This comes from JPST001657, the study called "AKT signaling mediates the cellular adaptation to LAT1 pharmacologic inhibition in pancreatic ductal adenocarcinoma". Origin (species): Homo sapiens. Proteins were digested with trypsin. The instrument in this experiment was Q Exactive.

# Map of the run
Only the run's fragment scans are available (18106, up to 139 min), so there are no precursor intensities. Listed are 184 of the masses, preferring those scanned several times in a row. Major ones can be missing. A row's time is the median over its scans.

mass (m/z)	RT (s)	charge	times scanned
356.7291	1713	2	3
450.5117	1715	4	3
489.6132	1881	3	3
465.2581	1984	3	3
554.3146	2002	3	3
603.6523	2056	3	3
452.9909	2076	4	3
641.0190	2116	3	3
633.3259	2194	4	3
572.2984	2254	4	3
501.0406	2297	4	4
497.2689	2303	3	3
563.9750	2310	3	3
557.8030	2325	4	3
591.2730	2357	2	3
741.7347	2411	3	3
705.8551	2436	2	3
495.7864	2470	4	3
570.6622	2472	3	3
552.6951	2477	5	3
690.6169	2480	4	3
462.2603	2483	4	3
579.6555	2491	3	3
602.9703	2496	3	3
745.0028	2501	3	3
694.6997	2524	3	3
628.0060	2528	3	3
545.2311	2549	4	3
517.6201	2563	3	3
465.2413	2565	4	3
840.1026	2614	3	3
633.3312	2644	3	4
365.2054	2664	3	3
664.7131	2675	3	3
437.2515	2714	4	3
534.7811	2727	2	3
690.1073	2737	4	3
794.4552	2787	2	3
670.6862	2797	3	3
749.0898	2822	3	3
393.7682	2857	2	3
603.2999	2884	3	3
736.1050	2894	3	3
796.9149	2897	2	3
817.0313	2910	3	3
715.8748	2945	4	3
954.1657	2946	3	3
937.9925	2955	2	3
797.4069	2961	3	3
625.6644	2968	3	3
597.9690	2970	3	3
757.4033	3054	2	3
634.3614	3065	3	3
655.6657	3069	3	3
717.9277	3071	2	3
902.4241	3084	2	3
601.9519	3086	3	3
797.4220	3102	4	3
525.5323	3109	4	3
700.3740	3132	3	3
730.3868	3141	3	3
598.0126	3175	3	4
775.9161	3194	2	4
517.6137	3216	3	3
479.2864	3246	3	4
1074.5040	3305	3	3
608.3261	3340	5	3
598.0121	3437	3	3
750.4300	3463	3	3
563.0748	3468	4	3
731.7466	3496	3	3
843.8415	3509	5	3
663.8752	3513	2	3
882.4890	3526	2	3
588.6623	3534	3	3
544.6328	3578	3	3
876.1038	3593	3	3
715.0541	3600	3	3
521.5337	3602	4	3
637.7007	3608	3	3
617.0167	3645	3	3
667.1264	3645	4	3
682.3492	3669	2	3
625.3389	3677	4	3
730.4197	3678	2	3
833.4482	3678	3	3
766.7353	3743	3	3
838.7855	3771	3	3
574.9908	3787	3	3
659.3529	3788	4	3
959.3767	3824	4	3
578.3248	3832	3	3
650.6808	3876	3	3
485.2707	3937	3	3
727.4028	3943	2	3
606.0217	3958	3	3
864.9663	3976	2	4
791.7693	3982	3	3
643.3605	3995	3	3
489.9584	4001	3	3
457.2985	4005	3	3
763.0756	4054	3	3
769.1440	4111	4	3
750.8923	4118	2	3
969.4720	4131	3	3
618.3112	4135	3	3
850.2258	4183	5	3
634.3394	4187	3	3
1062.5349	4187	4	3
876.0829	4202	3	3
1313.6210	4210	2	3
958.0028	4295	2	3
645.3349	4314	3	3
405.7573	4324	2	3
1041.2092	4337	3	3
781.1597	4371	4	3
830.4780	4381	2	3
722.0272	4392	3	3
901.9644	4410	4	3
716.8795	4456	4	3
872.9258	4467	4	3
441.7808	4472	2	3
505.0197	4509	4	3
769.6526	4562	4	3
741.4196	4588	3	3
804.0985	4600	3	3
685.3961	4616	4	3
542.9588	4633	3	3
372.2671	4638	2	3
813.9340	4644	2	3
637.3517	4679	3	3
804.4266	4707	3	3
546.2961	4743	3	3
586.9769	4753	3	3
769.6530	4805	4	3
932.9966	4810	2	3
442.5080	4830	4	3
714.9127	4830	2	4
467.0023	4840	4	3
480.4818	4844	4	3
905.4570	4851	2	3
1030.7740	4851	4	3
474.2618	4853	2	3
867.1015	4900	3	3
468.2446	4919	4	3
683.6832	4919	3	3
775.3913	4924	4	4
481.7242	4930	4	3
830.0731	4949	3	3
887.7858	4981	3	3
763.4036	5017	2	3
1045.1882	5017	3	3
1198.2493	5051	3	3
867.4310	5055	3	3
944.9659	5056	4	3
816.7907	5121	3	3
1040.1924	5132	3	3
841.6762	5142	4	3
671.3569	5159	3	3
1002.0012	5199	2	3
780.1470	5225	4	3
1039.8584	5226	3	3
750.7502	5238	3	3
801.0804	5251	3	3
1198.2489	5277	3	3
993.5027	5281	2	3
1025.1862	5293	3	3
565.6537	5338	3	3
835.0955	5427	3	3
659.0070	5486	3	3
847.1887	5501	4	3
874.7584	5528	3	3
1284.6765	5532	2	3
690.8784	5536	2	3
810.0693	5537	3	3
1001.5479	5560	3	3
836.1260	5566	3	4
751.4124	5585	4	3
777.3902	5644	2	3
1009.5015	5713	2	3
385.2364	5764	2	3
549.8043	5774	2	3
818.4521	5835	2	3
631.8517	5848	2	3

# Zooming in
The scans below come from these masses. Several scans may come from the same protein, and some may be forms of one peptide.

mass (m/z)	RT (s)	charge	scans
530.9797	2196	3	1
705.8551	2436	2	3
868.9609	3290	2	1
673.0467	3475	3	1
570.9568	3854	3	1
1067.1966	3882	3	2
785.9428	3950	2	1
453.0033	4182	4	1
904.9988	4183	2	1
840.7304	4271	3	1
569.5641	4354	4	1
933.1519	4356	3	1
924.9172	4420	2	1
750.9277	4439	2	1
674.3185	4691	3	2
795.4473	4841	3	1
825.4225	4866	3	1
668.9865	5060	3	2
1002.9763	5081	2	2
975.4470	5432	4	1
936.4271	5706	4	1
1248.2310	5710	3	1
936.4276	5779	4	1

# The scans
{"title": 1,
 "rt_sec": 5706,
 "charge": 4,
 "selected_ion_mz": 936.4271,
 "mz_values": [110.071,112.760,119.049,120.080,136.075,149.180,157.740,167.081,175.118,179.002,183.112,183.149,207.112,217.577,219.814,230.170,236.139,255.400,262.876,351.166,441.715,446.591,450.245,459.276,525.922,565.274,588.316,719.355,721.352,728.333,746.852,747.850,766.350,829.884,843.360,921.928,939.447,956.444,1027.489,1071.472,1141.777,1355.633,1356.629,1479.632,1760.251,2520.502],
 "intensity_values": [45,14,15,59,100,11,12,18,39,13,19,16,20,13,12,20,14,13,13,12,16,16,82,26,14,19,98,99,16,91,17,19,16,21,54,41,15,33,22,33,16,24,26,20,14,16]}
Putative peptide: [+229.1629]-SAAEMYGSVTEHPS[+79.9663]PSPLLSSSFDLDYDFQR
Conf.: 75%
Alternative assignments: [+229.1629]-SAAEMYGSVTEHPSPS[+79.9663]PLLSSSFDLDYDFQR, probability 20%
Peak annotations (first sequence):
immonium H 110.071
immonium F 120.080
immonium Y 136.075
y_1 175.118
tag ion 230.170
y_3 450.245
b_3 459.276
y_4 565.274
b_4 588.316
b_5 719.355
y_5 728.333
b_12(2+) 746.852
b_14-98(2+) 829.884
y_6 843.360
b_16-98(2+) 921.928
b_7 939.447
y_7 956.444
y_8 1071.472
b_11 1355.633
b_11+i 1356.629
y_12 1479.632

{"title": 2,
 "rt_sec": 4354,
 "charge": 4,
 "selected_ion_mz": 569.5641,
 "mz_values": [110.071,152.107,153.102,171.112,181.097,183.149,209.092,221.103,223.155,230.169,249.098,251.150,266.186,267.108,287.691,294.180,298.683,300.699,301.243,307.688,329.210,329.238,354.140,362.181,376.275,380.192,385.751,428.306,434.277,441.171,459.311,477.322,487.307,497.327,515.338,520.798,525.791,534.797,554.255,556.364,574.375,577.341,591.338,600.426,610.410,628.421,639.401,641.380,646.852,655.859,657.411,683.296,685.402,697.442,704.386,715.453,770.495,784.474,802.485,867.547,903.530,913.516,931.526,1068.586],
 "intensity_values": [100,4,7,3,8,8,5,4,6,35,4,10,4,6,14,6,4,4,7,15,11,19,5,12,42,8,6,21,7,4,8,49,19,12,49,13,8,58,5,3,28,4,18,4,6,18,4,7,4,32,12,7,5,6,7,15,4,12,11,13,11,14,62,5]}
Putative peptide: [+229.1629]-VVSISSEHLEPIT[+79.9663]PTK[+229.1629]
Conf.: 99%
Peak annotations:
immonium H 110.071
int HL-28 223.155
tag ion 230.169
int EH-18 249.098
int HL 251.150
int EH 267.108
y_3(2+) 287.691
a_1 301.243
y_4-98(2+) 329.210
b_1 329.238
int SEH 354.140
int EHL-18 362.181
y_1 376.275
int EHL 380.192
y_5-98(2+) 385.751
b_2 428.306
y_6-98(2+) 434.277
int SSEH 441.171
y_2-18 459.311
y_2 477.322
b_3-18 497.327
b_3 515.338
b_8-18(2+) 525.791
b_8(2+) 534.797
y_3-18 556.364
y_3 574.375
b_9(2+) 591.338
a_4 600.426
b_4-18 610.410
b_4 628.421
b_10-18(2+) 646.852
b_10(2+) 655.859
y_4-98 657.411
b_5-18 697.442
b_11(2+) 704.386
b_5 715.453
y_5-98 770.495
b_6-18 784.474
b_6 802.485
y_6-98 867.547
a_7 903.530
b_7-18 913.516
b_7 931.526
b_8 1068.586

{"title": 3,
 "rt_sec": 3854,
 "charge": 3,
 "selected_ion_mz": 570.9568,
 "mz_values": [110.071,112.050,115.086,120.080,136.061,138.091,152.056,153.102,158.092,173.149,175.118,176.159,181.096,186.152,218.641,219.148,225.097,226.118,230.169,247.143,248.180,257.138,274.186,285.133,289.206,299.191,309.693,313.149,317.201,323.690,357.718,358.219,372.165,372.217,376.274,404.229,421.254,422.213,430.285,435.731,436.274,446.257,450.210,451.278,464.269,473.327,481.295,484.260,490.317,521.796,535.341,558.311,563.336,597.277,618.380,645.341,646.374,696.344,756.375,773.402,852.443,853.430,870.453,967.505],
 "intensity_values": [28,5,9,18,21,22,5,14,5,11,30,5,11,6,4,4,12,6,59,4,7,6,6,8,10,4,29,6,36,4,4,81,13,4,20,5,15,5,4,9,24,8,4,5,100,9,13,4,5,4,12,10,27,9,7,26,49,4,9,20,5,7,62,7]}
Putative peptide: [+229.1629]-SFVT[+79.9663]PPQSHFVR
Conf.: 99%
Peak annotations:
immonium H 110.071
immonium F 120.080
y_1-17 158.092
y_1 175.118
int FV-28 219.148
int SH 225.097
int PQ 226.118
tag ion 230.169
int FV 247.143
int HF-28 257.138
y_2 274.186
int HF 285.133
a_1 289.206
int PQS 313.149
b_1 317.201
int SHF 372.165
y_3-17 404.229
y_3 421.254
y_7(2+) 435.731
a_2 436.274
b_2-18 446.257
int PQSH 450.210
b_2 464.269
y_8(2+) 484.260
a_3 535.341
y_4 558.311
b_3 563.336
int PQSHF 597.277
y_5 645.341
b_4-98 646.374
int PQSHFV 696.344
y_6-17 756.375
y_6 773.402
y_7-18 852.443
y_7-17 853.430
y_7 870.453
y_8 967.505

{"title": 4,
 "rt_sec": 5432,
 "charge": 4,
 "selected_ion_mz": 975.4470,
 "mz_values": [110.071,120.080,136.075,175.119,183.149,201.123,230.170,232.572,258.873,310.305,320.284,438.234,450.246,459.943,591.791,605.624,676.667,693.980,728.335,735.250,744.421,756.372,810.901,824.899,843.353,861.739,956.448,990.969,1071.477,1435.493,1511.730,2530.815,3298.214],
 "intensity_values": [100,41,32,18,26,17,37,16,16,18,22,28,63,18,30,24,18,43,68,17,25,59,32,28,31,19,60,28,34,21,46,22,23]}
Putative peptide: [+229.1629]-RSAAEMYGSVTEHPS[+79.9663]PSPLLSSSFDLDYDFQR
Conf.: 25%
Alternative assignments: [+229.1629]-RSAAEMYGSVTEHPSPS[+79.9663]PLLSSSFDLDYDFQR, probability 20%; [+229.1629]-RSAAEMYGSVTEHPSPSPLLSS[+79.9663]SFDLDYDFQR, probability 15%; [+229.1629]-RSAAEMYGSVTEHPSPSPLLS[+79.9663]SSFDLDYDFQR, probability 15%
Peak annotations (first sequence):
immonium H 110.071
immonium F 120.080
immonium Y 136.075
y_1 175.119
int VT 201.123
tag ion 230.170
b_6(2+) 438.234
y_3 450.246
b_9(2+) 591.791
y_5 728.335
b_5 744.421
b_12(2+) 756.372
b_13(2+) 824.899
y_6 843.353
y_7 956.448
y_8 1071.477
b_12 1511.730

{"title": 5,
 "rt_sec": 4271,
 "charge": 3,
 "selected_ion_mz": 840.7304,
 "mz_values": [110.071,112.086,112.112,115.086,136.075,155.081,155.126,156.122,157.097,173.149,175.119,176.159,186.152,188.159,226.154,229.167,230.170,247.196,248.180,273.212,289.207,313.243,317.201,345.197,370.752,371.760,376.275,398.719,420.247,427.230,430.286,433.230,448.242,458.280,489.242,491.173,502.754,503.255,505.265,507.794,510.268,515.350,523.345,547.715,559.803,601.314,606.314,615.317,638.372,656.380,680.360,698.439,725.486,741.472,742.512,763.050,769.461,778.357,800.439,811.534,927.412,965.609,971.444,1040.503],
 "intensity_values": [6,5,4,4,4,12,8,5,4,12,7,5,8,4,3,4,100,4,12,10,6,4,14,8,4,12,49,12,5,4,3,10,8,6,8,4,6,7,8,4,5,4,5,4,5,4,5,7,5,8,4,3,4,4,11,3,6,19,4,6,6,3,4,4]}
Putative peptide: no confident match

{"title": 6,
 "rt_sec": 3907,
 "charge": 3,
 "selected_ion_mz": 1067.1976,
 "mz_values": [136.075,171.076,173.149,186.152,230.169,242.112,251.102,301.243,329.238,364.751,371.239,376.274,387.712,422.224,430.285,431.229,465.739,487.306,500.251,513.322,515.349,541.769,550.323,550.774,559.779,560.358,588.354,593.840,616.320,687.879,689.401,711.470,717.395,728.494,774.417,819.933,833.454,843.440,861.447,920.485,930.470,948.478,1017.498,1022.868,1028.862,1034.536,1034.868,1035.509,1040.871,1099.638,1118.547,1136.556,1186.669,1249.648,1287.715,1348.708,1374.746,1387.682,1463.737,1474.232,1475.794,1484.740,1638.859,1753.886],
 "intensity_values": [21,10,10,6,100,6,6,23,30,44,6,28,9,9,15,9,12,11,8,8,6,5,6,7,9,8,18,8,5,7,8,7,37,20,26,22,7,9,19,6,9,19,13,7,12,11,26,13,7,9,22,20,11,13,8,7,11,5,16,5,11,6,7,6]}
Putative peptide: [+229.1629]-VTGTEGSSSTLVDYTSTSSTGGS[+79.9663]PVRK[+229.1629]
Conf.: 80%
Alternative assignments: [+229.1629]-VTGTEGSSSTLVDYTSTSS[+79.9663]TGGSPVRK[+229.1629], probability 10%; [+229.1629]-VTGTEGSSSTLVDYTSTSST[+79.9663]GGSPVRK[+229.1629], probability 10%
Peak annotations (first sequence):
immonium Y 136.075
tag ion 230.169
a_1 301.243
b_1 329.238
y_4(2+) 364.751
y_1 376.274
b_2 430.285
b_3 487.306
y_2-17 515.349
y_9-98(2+) 550.323
a_4 560.358
b_4 588.354
y_10-98(2+) 593.840
y_12-98(2+) 687.879
a_5 689.401
y_4-17 711.470
b_5 717.395
y_4 728.494
b_6 774.417
y_14-98(2+) 819.933
a_7 833.454
b_7-18 843.440
b_7 861.447
a_8 920.485
b_8-18 930.470
b_8 948.478
b_9-18 1017.498
precursor-98(3+) 1034.536
precursor-98(3+)+i 1034.868
b_9 1035.509
y_9-98 1099.638
b_10-18 1118.547
b_10 1136.556
y_10-98 1186.669
b_11 1249.648
y_11-98 1287.715
b_12 1348.708
y_12-98 1374.746
b_13 1463.737
y_13-98 1475.794
y_14-98 1638.859
y_15-98 1753.886

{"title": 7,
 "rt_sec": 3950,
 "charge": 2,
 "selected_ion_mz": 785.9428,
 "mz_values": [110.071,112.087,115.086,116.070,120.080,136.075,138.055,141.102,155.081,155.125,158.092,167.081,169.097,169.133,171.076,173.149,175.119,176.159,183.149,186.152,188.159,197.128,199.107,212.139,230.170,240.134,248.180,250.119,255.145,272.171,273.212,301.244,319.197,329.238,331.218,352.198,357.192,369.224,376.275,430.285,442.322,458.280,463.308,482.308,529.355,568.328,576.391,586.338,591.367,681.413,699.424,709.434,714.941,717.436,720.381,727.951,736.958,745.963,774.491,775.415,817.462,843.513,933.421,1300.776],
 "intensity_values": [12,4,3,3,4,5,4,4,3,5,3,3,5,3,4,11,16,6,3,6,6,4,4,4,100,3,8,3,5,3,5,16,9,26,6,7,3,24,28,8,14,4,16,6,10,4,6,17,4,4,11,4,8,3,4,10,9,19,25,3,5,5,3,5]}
Putative peptide: [+229.1629]-VLSTS[+79.9663]PTISK[+229.1629]
Conf.: 95%
Peak annotations:
tag ion 230.170
a_1 301.244
b_1 329.238
y_1 376.275
b_2 442.322
y_2 463.308
b_3 529.355
y_3 576.391
b_5-98 699.424
precursor-98(2+) 736.958
y_5 774.491
y_6-98 843.513

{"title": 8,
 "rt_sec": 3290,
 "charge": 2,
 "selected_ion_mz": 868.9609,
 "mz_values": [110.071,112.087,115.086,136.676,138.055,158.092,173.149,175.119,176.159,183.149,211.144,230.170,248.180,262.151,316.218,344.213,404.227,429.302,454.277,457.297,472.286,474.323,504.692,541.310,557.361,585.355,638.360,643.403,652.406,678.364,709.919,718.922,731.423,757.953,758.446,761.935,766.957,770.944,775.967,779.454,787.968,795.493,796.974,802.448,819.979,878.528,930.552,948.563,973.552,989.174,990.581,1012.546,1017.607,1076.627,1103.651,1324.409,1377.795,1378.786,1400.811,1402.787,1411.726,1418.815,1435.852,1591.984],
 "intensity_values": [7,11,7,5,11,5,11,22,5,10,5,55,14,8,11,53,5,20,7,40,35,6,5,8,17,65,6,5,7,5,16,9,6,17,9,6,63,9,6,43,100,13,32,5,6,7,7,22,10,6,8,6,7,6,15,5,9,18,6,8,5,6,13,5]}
Putative peptide: [+229.1629]-NLQPLM[+15.9949]RS[+79.9663]PISR
Conf.: 99%
Peak annotations:
immonium R-17 112.087
y_1-17 158.092
y_1 175.119
tag ion 230.170
y_2 262.151
a_1 316.218
b_1 344.213
a_2 429.302
y_4-18 454.277
b_2 457.297
y_4 472.286
y_5-98 541.310
a_3 557.361
b_3 585.355
b_5 795.493
b_6-64 878.528
b_10-98 1377.795

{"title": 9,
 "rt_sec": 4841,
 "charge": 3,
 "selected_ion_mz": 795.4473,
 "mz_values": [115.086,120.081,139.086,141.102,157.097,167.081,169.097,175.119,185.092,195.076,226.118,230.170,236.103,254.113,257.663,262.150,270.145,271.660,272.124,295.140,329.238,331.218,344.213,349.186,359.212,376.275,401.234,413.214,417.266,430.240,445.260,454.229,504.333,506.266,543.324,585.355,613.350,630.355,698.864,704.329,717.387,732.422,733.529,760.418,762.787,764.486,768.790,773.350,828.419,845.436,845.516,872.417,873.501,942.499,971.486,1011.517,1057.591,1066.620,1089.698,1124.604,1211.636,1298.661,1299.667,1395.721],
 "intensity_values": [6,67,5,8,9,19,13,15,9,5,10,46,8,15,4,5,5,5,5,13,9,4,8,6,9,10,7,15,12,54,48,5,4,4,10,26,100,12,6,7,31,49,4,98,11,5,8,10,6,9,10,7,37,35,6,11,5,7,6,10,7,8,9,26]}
Putative peptide: [+229.1629]-EETDS[+79.9663]VVLIENLK[+229.1629]K[+229.1629]
Conf.: 85%
Alternative assignments: [+229.1629]-EET[+79.9663]DSVVLIENLK[+229.1629]K[+229.1629], probability 5%
Peak annotations (first sequence):
tag ion 230.170
a_1 331.218
b_1 359.212
y_1 376.275
b_4 704.329
y_2 733.529
precursor-98(3+) 762.787
b_5-98 773.350
b_6-98 872.417
b_7-98 971.486
y_5 1089.698

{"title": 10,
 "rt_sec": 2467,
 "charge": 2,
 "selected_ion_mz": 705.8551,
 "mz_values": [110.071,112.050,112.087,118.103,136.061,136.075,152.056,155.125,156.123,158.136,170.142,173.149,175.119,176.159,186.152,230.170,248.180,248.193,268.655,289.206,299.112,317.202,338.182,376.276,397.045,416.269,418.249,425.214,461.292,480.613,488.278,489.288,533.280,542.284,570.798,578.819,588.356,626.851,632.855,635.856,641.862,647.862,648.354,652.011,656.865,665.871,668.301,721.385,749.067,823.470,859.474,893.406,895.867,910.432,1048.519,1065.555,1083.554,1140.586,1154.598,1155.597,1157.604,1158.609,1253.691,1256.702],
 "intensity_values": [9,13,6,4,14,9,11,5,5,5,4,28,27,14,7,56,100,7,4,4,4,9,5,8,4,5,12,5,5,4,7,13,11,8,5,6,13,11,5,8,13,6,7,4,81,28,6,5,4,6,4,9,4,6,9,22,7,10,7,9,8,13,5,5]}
Putative peptide: unassigned

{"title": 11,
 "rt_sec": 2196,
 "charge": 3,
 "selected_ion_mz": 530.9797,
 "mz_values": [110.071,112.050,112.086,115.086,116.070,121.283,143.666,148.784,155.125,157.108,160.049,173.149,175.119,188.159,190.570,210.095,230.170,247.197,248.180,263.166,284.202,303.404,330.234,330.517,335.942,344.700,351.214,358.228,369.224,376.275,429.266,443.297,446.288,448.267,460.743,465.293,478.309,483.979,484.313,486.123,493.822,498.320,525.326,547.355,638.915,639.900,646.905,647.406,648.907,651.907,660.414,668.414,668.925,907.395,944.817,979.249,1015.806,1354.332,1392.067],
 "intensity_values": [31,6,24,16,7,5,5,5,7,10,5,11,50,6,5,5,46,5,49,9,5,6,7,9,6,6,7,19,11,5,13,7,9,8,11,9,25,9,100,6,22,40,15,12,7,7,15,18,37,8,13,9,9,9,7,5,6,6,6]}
Putative peptide: [+229.1629]-QAVK[+229.1629]T[+79.9663]PPRR
Conf.: 99%
Peak annotations:
immonium R-17 112.086
y_1-18 157.108
y_1 175.119
tag ion 230.170
y_4(2+) 263.166
a_1 330.234
b_1 358.228
b_2 429.266
b_4(2+) 443.297
precursor-98(3+) 498.320
y_4 525.326

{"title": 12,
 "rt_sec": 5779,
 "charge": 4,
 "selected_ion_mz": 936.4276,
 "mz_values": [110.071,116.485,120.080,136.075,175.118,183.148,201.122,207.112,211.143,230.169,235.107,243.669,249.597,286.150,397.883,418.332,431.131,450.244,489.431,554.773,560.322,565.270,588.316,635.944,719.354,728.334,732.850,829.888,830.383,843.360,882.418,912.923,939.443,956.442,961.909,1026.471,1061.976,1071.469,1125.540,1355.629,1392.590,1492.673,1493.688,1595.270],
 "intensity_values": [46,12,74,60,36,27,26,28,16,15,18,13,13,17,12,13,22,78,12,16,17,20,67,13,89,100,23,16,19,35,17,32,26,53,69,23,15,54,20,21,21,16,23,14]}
Putative peptide: [+229.1629]-SAAEMYGSVTEHPS[+79.9663]PSPLLSSSFDLDYDFQR
Conf.: 65%
Alternative assignments: [+229.1629]-SAAEMYGSVTEHPSPS[+79.9663]PLLSSSFDLDYDFQR, probability 20%; [+229.1629]-SAAEMYGSVTEHPSPSPLLS[+79.9663]SSFDLDYDFQR, probability 10%
Peak annotations (first sequence):
immonium H 110.071
immonium F 120.080
immonium Y 136.075
y_1 175.118
int PL-28 183.148
int VT 201.122
int SF-28 207.112
int PL 211.143
tag ion 230.169
int SF 235.107
y_2-17 286.150
y_3 450.244
a_4 560.322
y_4 565.270
b_4 588.316
b_5 719.354
y_5 728.334
b_14-98(2+) 829.888
b_14-98(2+)+i 830.383
y_6 843.360
b_6 882.418
b_7 939.443
y_7 956.442
b_16-18(2+) 961.909
b_8 1026.471
y_8 1071.469
b_9 1125.540
b_11 1355.629
y_11 1392.590

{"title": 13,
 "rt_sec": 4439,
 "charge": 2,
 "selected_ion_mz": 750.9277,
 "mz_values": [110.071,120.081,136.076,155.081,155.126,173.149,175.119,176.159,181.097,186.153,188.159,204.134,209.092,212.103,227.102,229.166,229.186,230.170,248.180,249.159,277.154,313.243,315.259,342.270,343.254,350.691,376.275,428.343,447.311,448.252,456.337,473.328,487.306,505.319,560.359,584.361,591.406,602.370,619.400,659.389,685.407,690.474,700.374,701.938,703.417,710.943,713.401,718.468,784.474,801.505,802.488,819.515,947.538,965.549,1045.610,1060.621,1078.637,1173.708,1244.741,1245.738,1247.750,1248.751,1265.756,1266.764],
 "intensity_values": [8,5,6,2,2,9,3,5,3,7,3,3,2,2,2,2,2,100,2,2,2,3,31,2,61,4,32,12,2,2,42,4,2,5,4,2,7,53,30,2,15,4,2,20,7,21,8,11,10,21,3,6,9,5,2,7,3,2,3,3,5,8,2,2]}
Putative peptide: [+229.1629]-LIYVT[+79.9663]PEK[+229.1629]
Conf.: 99%
Peak annotations:
immonium Y 136.076
int PE-18 209.092
int PE 227.102
tag ion 230.170
int IY-28 249.159
int IY 277.154
a_1 315.259
b_1 343.254
y_1 376.275
a_2 428.343
b_2 456.337
y_2-18 487.306
y_2 505.319
y_3-18 584.361
a_3 591.406
y_3 602.370
b_3 619.400
y_4-98 685.407
a_4 690.474
precursor-98(2+) 701.938
b_4 718.468
y_5-98 784.474
b_5-98 801.505
y_6-98 947.538
y_7-98 1060.621

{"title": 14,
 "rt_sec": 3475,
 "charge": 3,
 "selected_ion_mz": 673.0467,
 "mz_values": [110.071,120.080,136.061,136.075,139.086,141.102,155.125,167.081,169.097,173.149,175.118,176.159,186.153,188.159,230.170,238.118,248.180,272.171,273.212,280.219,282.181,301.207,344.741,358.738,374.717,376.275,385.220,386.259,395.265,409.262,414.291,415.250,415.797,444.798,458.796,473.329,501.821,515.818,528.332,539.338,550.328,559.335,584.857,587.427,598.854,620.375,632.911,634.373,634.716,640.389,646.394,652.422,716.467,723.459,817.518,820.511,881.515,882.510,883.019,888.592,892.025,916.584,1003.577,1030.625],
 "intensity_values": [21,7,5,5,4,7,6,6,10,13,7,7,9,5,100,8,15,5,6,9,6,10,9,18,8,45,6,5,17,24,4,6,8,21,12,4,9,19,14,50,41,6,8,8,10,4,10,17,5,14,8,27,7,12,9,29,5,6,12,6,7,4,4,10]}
Putative peptide: [+229.1629]-K[+229.1629]ETVNS[+79.9663]PAIYK[+229.1629]
Conf.: 99%
Peak annotations:
immonium Y 136.075
int PA-28 141.102
int PA 169.097
tag ion 230.170
int PAI 282.181
b_2(2+) 358.738
y_1 376.275
b_3(2+) 409.262
b_4(2+) 458.796
b_5(2+) 515.818
y_2 539.338
b_6-98(2+) 550.328
b_1 587.427
b_7-98(2+) 598.854
b_8-98(2+) 634.373
precursor-98(3+) 640.389
y_3 652.422
b_2 716.467
y_4 723.459
b_3 817.518
y_5 820.511
a_4 888.592
b_4 916.584
y_7-98 1003.577
b_5 1030.625

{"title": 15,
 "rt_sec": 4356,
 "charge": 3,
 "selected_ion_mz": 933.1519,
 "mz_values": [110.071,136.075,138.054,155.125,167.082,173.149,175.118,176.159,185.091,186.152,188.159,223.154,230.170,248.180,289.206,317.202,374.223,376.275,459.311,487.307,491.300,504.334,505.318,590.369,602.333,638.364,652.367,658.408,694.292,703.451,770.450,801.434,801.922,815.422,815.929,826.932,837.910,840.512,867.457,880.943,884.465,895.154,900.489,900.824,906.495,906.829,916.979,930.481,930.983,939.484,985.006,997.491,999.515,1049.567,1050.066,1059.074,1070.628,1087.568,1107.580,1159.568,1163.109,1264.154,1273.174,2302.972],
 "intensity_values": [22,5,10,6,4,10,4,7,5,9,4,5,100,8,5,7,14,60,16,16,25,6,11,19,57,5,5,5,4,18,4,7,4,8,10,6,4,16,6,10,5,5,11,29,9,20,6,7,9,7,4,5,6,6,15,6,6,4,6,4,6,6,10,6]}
Putative peptide: no reliable match

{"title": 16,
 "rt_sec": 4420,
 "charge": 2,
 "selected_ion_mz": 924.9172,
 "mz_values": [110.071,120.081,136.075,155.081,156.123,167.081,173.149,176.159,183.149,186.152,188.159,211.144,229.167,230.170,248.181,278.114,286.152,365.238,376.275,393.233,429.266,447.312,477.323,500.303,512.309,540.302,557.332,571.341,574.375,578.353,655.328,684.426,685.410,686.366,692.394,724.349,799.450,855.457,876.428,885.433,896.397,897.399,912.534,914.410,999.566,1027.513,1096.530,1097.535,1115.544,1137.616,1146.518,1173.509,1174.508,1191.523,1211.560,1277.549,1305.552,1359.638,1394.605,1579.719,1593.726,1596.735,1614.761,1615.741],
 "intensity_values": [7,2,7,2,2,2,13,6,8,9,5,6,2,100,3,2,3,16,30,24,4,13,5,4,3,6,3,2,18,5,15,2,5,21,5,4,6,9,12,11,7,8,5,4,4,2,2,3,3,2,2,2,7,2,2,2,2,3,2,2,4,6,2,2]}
Putative peptide: [+229.1629]-YFDS[+79.9663]GDYNMAK[+229.1629]
Conf.: 99%
Peak annotations:
immonium F 120.081
immonium Y 136.075
tag ion 230.170
a_1 365.238
y_1 376.275
b_1 393.233
y_2 447.312
a_2 512.309
b_2 540.302
y_3 578.353
b_3 655.328
y_4 692.394
b_4-98 724.349
y_5 855.457
b_6-98 896.397
b_6-98+i 897.399
y_7 1027.513
y_8-98 1096.530
b_8-98 1173.509
y_9-98 1211.560

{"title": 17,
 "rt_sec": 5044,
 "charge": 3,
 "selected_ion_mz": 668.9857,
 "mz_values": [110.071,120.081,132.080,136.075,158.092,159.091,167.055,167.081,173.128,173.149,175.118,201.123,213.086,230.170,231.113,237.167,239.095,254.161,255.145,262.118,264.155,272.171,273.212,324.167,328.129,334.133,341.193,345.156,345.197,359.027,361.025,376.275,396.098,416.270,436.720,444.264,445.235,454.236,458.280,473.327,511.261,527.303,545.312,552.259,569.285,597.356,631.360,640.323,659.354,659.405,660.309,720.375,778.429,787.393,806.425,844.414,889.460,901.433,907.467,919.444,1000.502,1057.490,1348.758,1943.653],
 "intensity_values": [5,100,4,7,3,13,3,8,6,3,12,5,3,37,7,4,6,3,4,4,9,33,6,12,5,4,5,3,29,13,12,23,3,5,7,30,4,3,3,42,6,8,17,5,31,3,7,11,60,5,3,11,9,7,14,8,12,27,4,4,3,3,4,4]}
Putative peptide: [+229.1629]-DVTNFTVGGFAPMS[+79.9663]PR
Conf.: 99%
Peak annotations:
immonium F 120.081
y_1-17 158.092
int VT-28 173.128
y_1 175.118
int VT 201.123
tag ion 230.170
y_2-18 254.161
y_2-17 255.145
int NF 262.118
y_2 272.171
y_5(2+) 334.133
y_3-98 341.193
b_1 345.197
int PMS[+79.9663] 396.098
a_2 416.270
b_2 444.264
b_3-18 527.303
b_3 545.312
y_5-98 569.285
a_4 631.360
y_6-98 640.323
b_4 659.354
a_5 778.429
y_7-98 787.393
b_5 806.425
y_8-98 844.414
b_6-18 889.460
y_9-98 901.433
b_6 907.467
y_10-98 1000.502

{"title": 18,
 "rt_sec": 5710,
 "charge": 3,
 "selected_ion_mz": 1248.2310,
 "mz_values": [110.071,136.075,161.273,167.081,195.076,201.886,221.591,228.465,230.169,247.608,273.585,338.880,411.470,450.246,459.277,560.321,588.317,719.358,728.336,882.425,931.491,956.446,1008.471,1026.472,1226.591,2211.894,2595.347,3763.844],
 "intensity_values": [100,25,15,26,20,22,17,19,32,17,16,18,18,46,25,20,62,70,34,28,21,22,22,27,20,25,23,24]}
Putative peptide: [+229.1629]-SAAEMYGSVTEHPS[+79.9663]PSPLLSSSFDLDYDFQR
Conf.: 30%
Alternative assignments: [+229.1629]-SAAEMYGSVTEHPSPS[+79.9663]PLLSSSFDLDYDFQR, probability 20%; [+229.1629]-SAAEMYGSVTEHPSPSPLLS[+79.9663]SSFDLDYDFQR, probability 10%; [+229.1629]-SAAEMYGSVTEHPSPSPLLSS[+79.9663]SFDLDYDFQR, probability 10%
Peak annotations (first sequence):
immonium H 110.071
immonium Y 136.075
tag ion 230.169
y_3 450.246
b_3 459.277
a_4 560.321
b_4 588.317
b_5 719.358
y_5 728.336
b_6 882.425
y_7 956.446
b_8-18 1008.471
b_8 1026.472
b_10 1226.591

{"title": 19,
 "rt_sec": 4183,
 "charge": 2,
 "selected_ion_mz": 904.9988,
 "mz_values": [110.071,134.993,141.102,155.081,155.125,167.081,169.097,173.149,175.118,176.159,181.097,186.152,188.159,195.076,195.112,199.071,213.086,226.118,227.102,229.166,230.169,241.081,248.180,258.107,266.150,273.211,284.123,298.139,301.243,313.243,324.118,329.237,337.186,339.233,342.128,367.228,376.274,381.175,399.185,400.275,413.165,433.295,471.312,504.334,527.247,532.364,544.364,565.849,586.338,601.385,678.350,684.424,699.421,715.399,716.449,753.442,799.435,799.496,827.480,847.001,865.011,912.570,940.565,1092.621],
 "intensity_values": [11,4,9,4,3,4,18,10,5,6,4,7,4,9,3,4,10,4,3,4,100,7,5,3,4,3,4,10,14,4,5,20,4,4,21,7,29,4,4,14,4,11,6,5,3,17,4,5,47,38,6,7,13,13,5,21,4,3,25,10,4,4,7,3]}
Putative peptide: [+229.1629]-VAADLQLST[+79.9663]PQK[+229.1629]
Conf.: 90%
Alternative assignments: [+229.1629]-VAADLQLS[+79.9663]TPQK[+229.1629], probability 5%
Peak annotations (first sequence):
tag ion 230.169
int AAD 258.107
a_1 301.243
b_1 329.237
y_1 376.274
b_2 400.275
b_3 471.312
y_2 504.334
b_4 586.338
y_3 601.385
y_4-98 684.424
b_5 699.421
b_6 827.480
a_7 912.570
b_7 940.565

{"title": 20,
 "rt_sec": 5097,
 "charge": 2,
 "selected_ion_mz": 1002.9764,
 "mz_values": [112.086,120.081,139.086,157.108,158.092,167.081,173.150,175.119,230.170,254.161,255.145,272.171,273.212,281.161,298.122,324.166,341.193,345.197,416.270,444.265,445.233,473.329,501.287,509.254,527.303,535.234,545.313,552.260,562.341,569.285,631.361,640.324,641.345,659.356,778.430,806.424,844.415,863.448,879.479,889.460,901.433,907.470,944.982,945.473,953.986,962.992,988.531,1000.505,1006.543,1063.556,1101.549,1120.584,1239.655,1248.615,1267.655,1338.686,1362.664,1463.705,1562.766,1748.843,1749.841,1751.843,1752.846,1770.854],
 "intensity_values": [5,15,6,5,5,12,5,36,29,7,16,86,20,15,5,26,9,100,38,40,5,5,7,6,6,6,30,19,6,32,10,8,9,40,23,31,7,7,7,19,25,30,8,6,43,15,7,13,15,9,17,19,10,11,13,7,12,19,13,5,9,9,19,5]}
Same neutral mass as scan 17, at another charge. The peaks in common include that scan's b_1, b_2, b_3, b_4, b_5, b_6, y_1 and y_2.
Putative peptide: [+229.1629]-DVTNFTVGGFAPMS[+79.9663]PR
Conf.: 99%
Peak annotations:
immonium R-17 112.086
immonium F 120.081
y_1-18 157.108
y_1-17 158.092
y_1 175.119
tag ion 230.170
y_2-18 254.161
y_2-17 255.145
y_2 272.171
y_3-98 341.193
b_1 345.197
a_2 416.270
b_2 444.265
b_3-18 527.303
b_3 545.313
y_5-98 569.285
a_4 631.361
y_6-98 640.324
b_4-18 641.345
b_4 659.356
a_5 778.430
b_5 806.424
y_8-98 844.415
a_6 879.479
b_6-18 889.460
y_9-98 901.433
b_6 907.470
precursor-98(2+) 953.986
b_7-18 988.531
y_10-98 1000.505
b_7 1006.543
b_8 1063.556
y_11-98 1101.549
b_9 1120.584
a_10 1239.655
y_12-98 1248.615
b_10 1267.655
b_11 1338.686
y_13-98 1362.664
y_14-98 1463.705
y_15-98 1562.766

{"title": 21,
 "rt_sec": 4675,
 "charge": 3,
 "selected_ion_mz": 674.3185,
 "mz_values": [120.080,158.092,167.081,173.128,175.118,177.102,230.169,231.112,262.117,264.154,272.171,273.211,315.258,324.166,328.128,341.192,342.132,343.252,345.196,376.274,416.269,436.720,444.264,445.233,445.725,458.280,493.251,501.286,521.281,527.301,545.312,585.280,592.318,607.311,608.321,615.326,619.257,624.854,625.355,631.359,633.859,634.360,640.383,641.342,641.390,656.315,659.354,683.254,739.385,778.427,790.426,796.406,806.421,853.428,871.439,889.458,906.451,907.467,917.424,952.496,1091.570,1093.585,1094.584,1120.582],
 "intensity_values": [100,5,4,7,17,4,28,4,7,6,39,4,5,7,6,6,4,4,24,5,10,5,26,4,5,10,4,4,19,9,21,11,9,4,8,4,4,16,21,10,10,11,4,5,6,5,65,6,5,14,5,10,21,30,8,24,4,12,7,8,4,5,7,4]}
Compared with scan 20, the neutral mass is about 16.00 Da heavier. Shared peaks include scan 20's b_2, b_3, b_4, b_5, b_6, b_9, y_1 and y_2.
Putative peptide: [+229.1629]-DVTNFTVGGFAPM[+15.9949]S[+79.9663]PR
Conf.: 99%
Peak annotations:
immonium F 120.080
y_1-17 158.092
y_1 175.118
tag ion 230.169
int NF 262.117
y_2 272.171
y_3-98 341.192
y_5(2+) 342.132
b_1 345.196
a_2 416.269
b_2 444.264
b_3-18 527.301
b_3 545.312
y_5-98 585.280
y_5-64 619.257
a_4 631.359
b_4-18 641.342
y_6-98 656.315
b_4 659.354
y_5 683.254
a_5 778.427
b_5 806.421
b_6-18 889.458
b_6 907.467
y_9-98 917.424
b_9 1120.582

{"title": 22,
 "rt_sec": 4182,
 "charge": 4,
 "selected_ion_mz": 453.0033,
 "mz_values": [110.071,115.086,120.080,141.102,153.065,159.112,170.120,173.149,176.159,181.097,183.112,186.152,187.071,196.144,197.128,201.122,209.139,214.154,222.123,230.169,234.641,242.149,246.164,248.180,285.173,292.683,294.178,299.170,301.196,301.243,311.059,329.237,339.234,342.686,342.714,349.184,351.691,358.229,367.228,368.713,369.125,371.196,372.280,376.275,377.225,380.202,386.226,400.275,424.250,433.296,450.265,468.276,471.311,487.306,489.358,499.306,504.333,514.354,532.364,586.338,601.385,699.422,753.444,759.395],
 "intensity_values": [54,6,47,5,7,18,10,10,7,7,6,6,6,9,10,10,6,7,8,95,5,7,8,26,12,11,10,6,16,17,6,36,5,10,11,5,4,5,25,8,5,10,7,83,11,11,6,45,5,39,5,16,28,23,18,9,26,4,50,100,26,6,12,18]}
The same neutral mass as scan 19, at another charge and at about the same time. Shared peaks include scan 19's b_1, b_2, b_3, b_4, b_5, y_1, y_2 and y_3.
Putative peptide: [+229.1629]-VAADLQLST[+79.9663]PQK[+229.1629]
Conf.: 85%
Alternative assignments: [+229.1629]-VAADLQLS[+79.9663]TPQK[+229.1629], probability 15%
Peak annotations (first sequence):
tag ion 230.169
y_3-17(2+) 292.683
y_3(2+) 301.196
a_1 301.243
b_1 329.237
y_4-98(2+) 342.714
a_2 372.280
y_1 376.275
b_2 400.275
b_3 471.311
y_2-17 487.306
y_2 504.333
b_4 586.338
y_3 601.385
b_5 699.422

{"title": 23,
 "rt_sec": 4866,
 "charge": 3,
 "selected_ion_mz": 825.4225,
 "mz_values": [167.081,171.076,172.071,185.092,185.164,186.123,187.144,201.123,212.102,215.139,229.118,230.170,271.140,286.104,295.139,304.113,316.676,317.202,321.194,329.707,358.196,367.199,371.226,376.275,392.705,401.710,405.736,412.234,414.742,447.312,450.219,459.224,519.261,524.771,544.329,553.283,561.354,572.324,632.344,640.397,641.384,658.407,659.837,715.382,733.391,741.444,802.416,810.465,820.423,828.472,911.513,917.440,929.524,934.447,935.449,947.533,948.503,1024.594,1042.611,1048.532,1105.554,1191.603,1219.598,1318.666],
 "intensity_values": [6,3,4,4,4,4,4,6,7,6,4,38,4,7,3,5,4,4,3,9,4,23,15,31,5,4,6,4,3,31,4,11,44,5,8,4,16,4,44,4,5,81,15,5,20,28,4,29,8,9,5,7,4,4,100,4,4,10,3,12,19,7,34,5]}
Putative peptide: unidentified

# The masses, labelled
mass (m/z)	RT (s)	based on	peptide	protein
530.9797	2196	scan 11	[+229.1629]-QAVK[+229.1629]T[+79.9663]PPRR	BRD8 (or a close relative)
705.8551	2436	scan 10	unassigned	-
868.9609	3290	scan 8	[+229.1629]-NLQPLM[+15.9949]RS[+79.9663]PISR	RBBP6
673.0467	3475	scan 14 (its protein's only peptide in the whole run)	[+229.1629]-K[+229.1629]ETVNS[+79.9663]PAIYK[+229.1629]	UTP11 (rests on one peptide)
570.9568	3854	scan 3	[+229.1629]-SFVT[+79.9663]PPQSHFVR	BLM
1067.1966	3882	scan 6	[+229.1629]-VTGTEGSSSTLVDYTSTSSTGGS[+79.9663]PVRK[+229.1629] (site uncertain)	RBBP6
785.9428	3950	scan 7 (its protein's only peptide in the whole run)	[+229.1629]-VLSTS[+79.9663]PTISK[+229.1629]	IQCE (rests on one peptide)
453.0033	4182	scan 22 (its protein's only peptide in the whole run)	[+229.1629]-VAADLQLST[+79.9663]PQK[+229.1629] (site uncertain)	ZNF644 (rests on one peptide)
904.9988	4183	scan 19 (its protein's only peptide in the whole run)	[+229.1629]-VAADLQLST[+79.9663]PQK[+229.1629] (site uncertain)	ZNF644 (rests on one peptide)
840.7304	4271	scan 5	unassigned	-
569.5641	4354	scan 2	[+229.1629]-VVSISSEHLEPIT[+79.9663]PTK[+229.1629]	SUPT5H
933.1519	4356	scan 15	unassigned	-
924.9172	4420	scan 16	[+229.1629]-YFDS[+79.9663]GDYNMAK[+229.1629]	ENSA (or a close relative)
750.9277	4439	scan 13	[+229.1629]-LIYVT[+79.9663]PEK[+229.1629]	BLM (or a close relative)
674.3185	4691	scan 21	[+229.1629]-DVTNFTVGGFAPM[+15.9949]S[+79.9663]PR	SUPT5H
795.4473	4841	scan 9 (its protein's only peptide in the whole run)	[+229.1629]-EETDS[+79.9663]VVLIENLK[+229.1629]K[+229.1629] (site uncertain)	IL13RA1 (rests on one peptide)
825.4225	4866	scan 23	unassigned	-
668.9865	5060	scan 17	[+229.1629]-DVTNFTVGGFAPMS[+79.9663]PR	SUPT5H
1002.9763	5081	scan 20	[+229.1629]-DVTNFTVGGFAPMS[+79.9663]PR	SUPT5H
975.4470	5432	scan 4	[+229.1629]-RSAAEMYGSVTEHPS[+79.9663]PSPLLSSSFDLDYDFQR (only a guess)	HNRNPC, if the peptide is right
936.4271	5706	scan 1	[+229.1629]-SAAEMYGSVTEHPS[+79.9663]PSPLLSSSFDLDYDFQR (site uncertain)	HNRNPC
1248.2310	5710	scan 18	[+229.1629]-SAAEMYGSVTEHPS[+79.9663]PSPLLSSSFDLDYDFQR (only a guess)	HNRNPC, if the peptide is right
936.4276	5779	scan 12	[+229.1629]-SAAEMYGSVTEHPS[+79.9663]PSPLLSSSFDLDYDFQR (site uncertain)	HNRNPC

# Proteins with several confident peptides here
- Scans 2, 17, 20 and 21: 2 peptides of Transcription elongation factor SPT5 (SUPT5H, O00267). These scans cover residues 653-668 and 1022-1037 of its 1087 residues.
- Scans 3 and 13: 2 peptides of RecQ-like DNA helicase BLM (BLM, P54132). These scans cover residues 168-179 and 762-769 of its 1417 residues. 1 of the peptides could also come from a close relative.
- Scans 6 and 8: 2 peptides of E3 ubiquitin-protein ligase RBBP6 (RBBP6, Q7Z6E9). These scans cover residues 353-364 and 1255-1281 of its 1792 residues.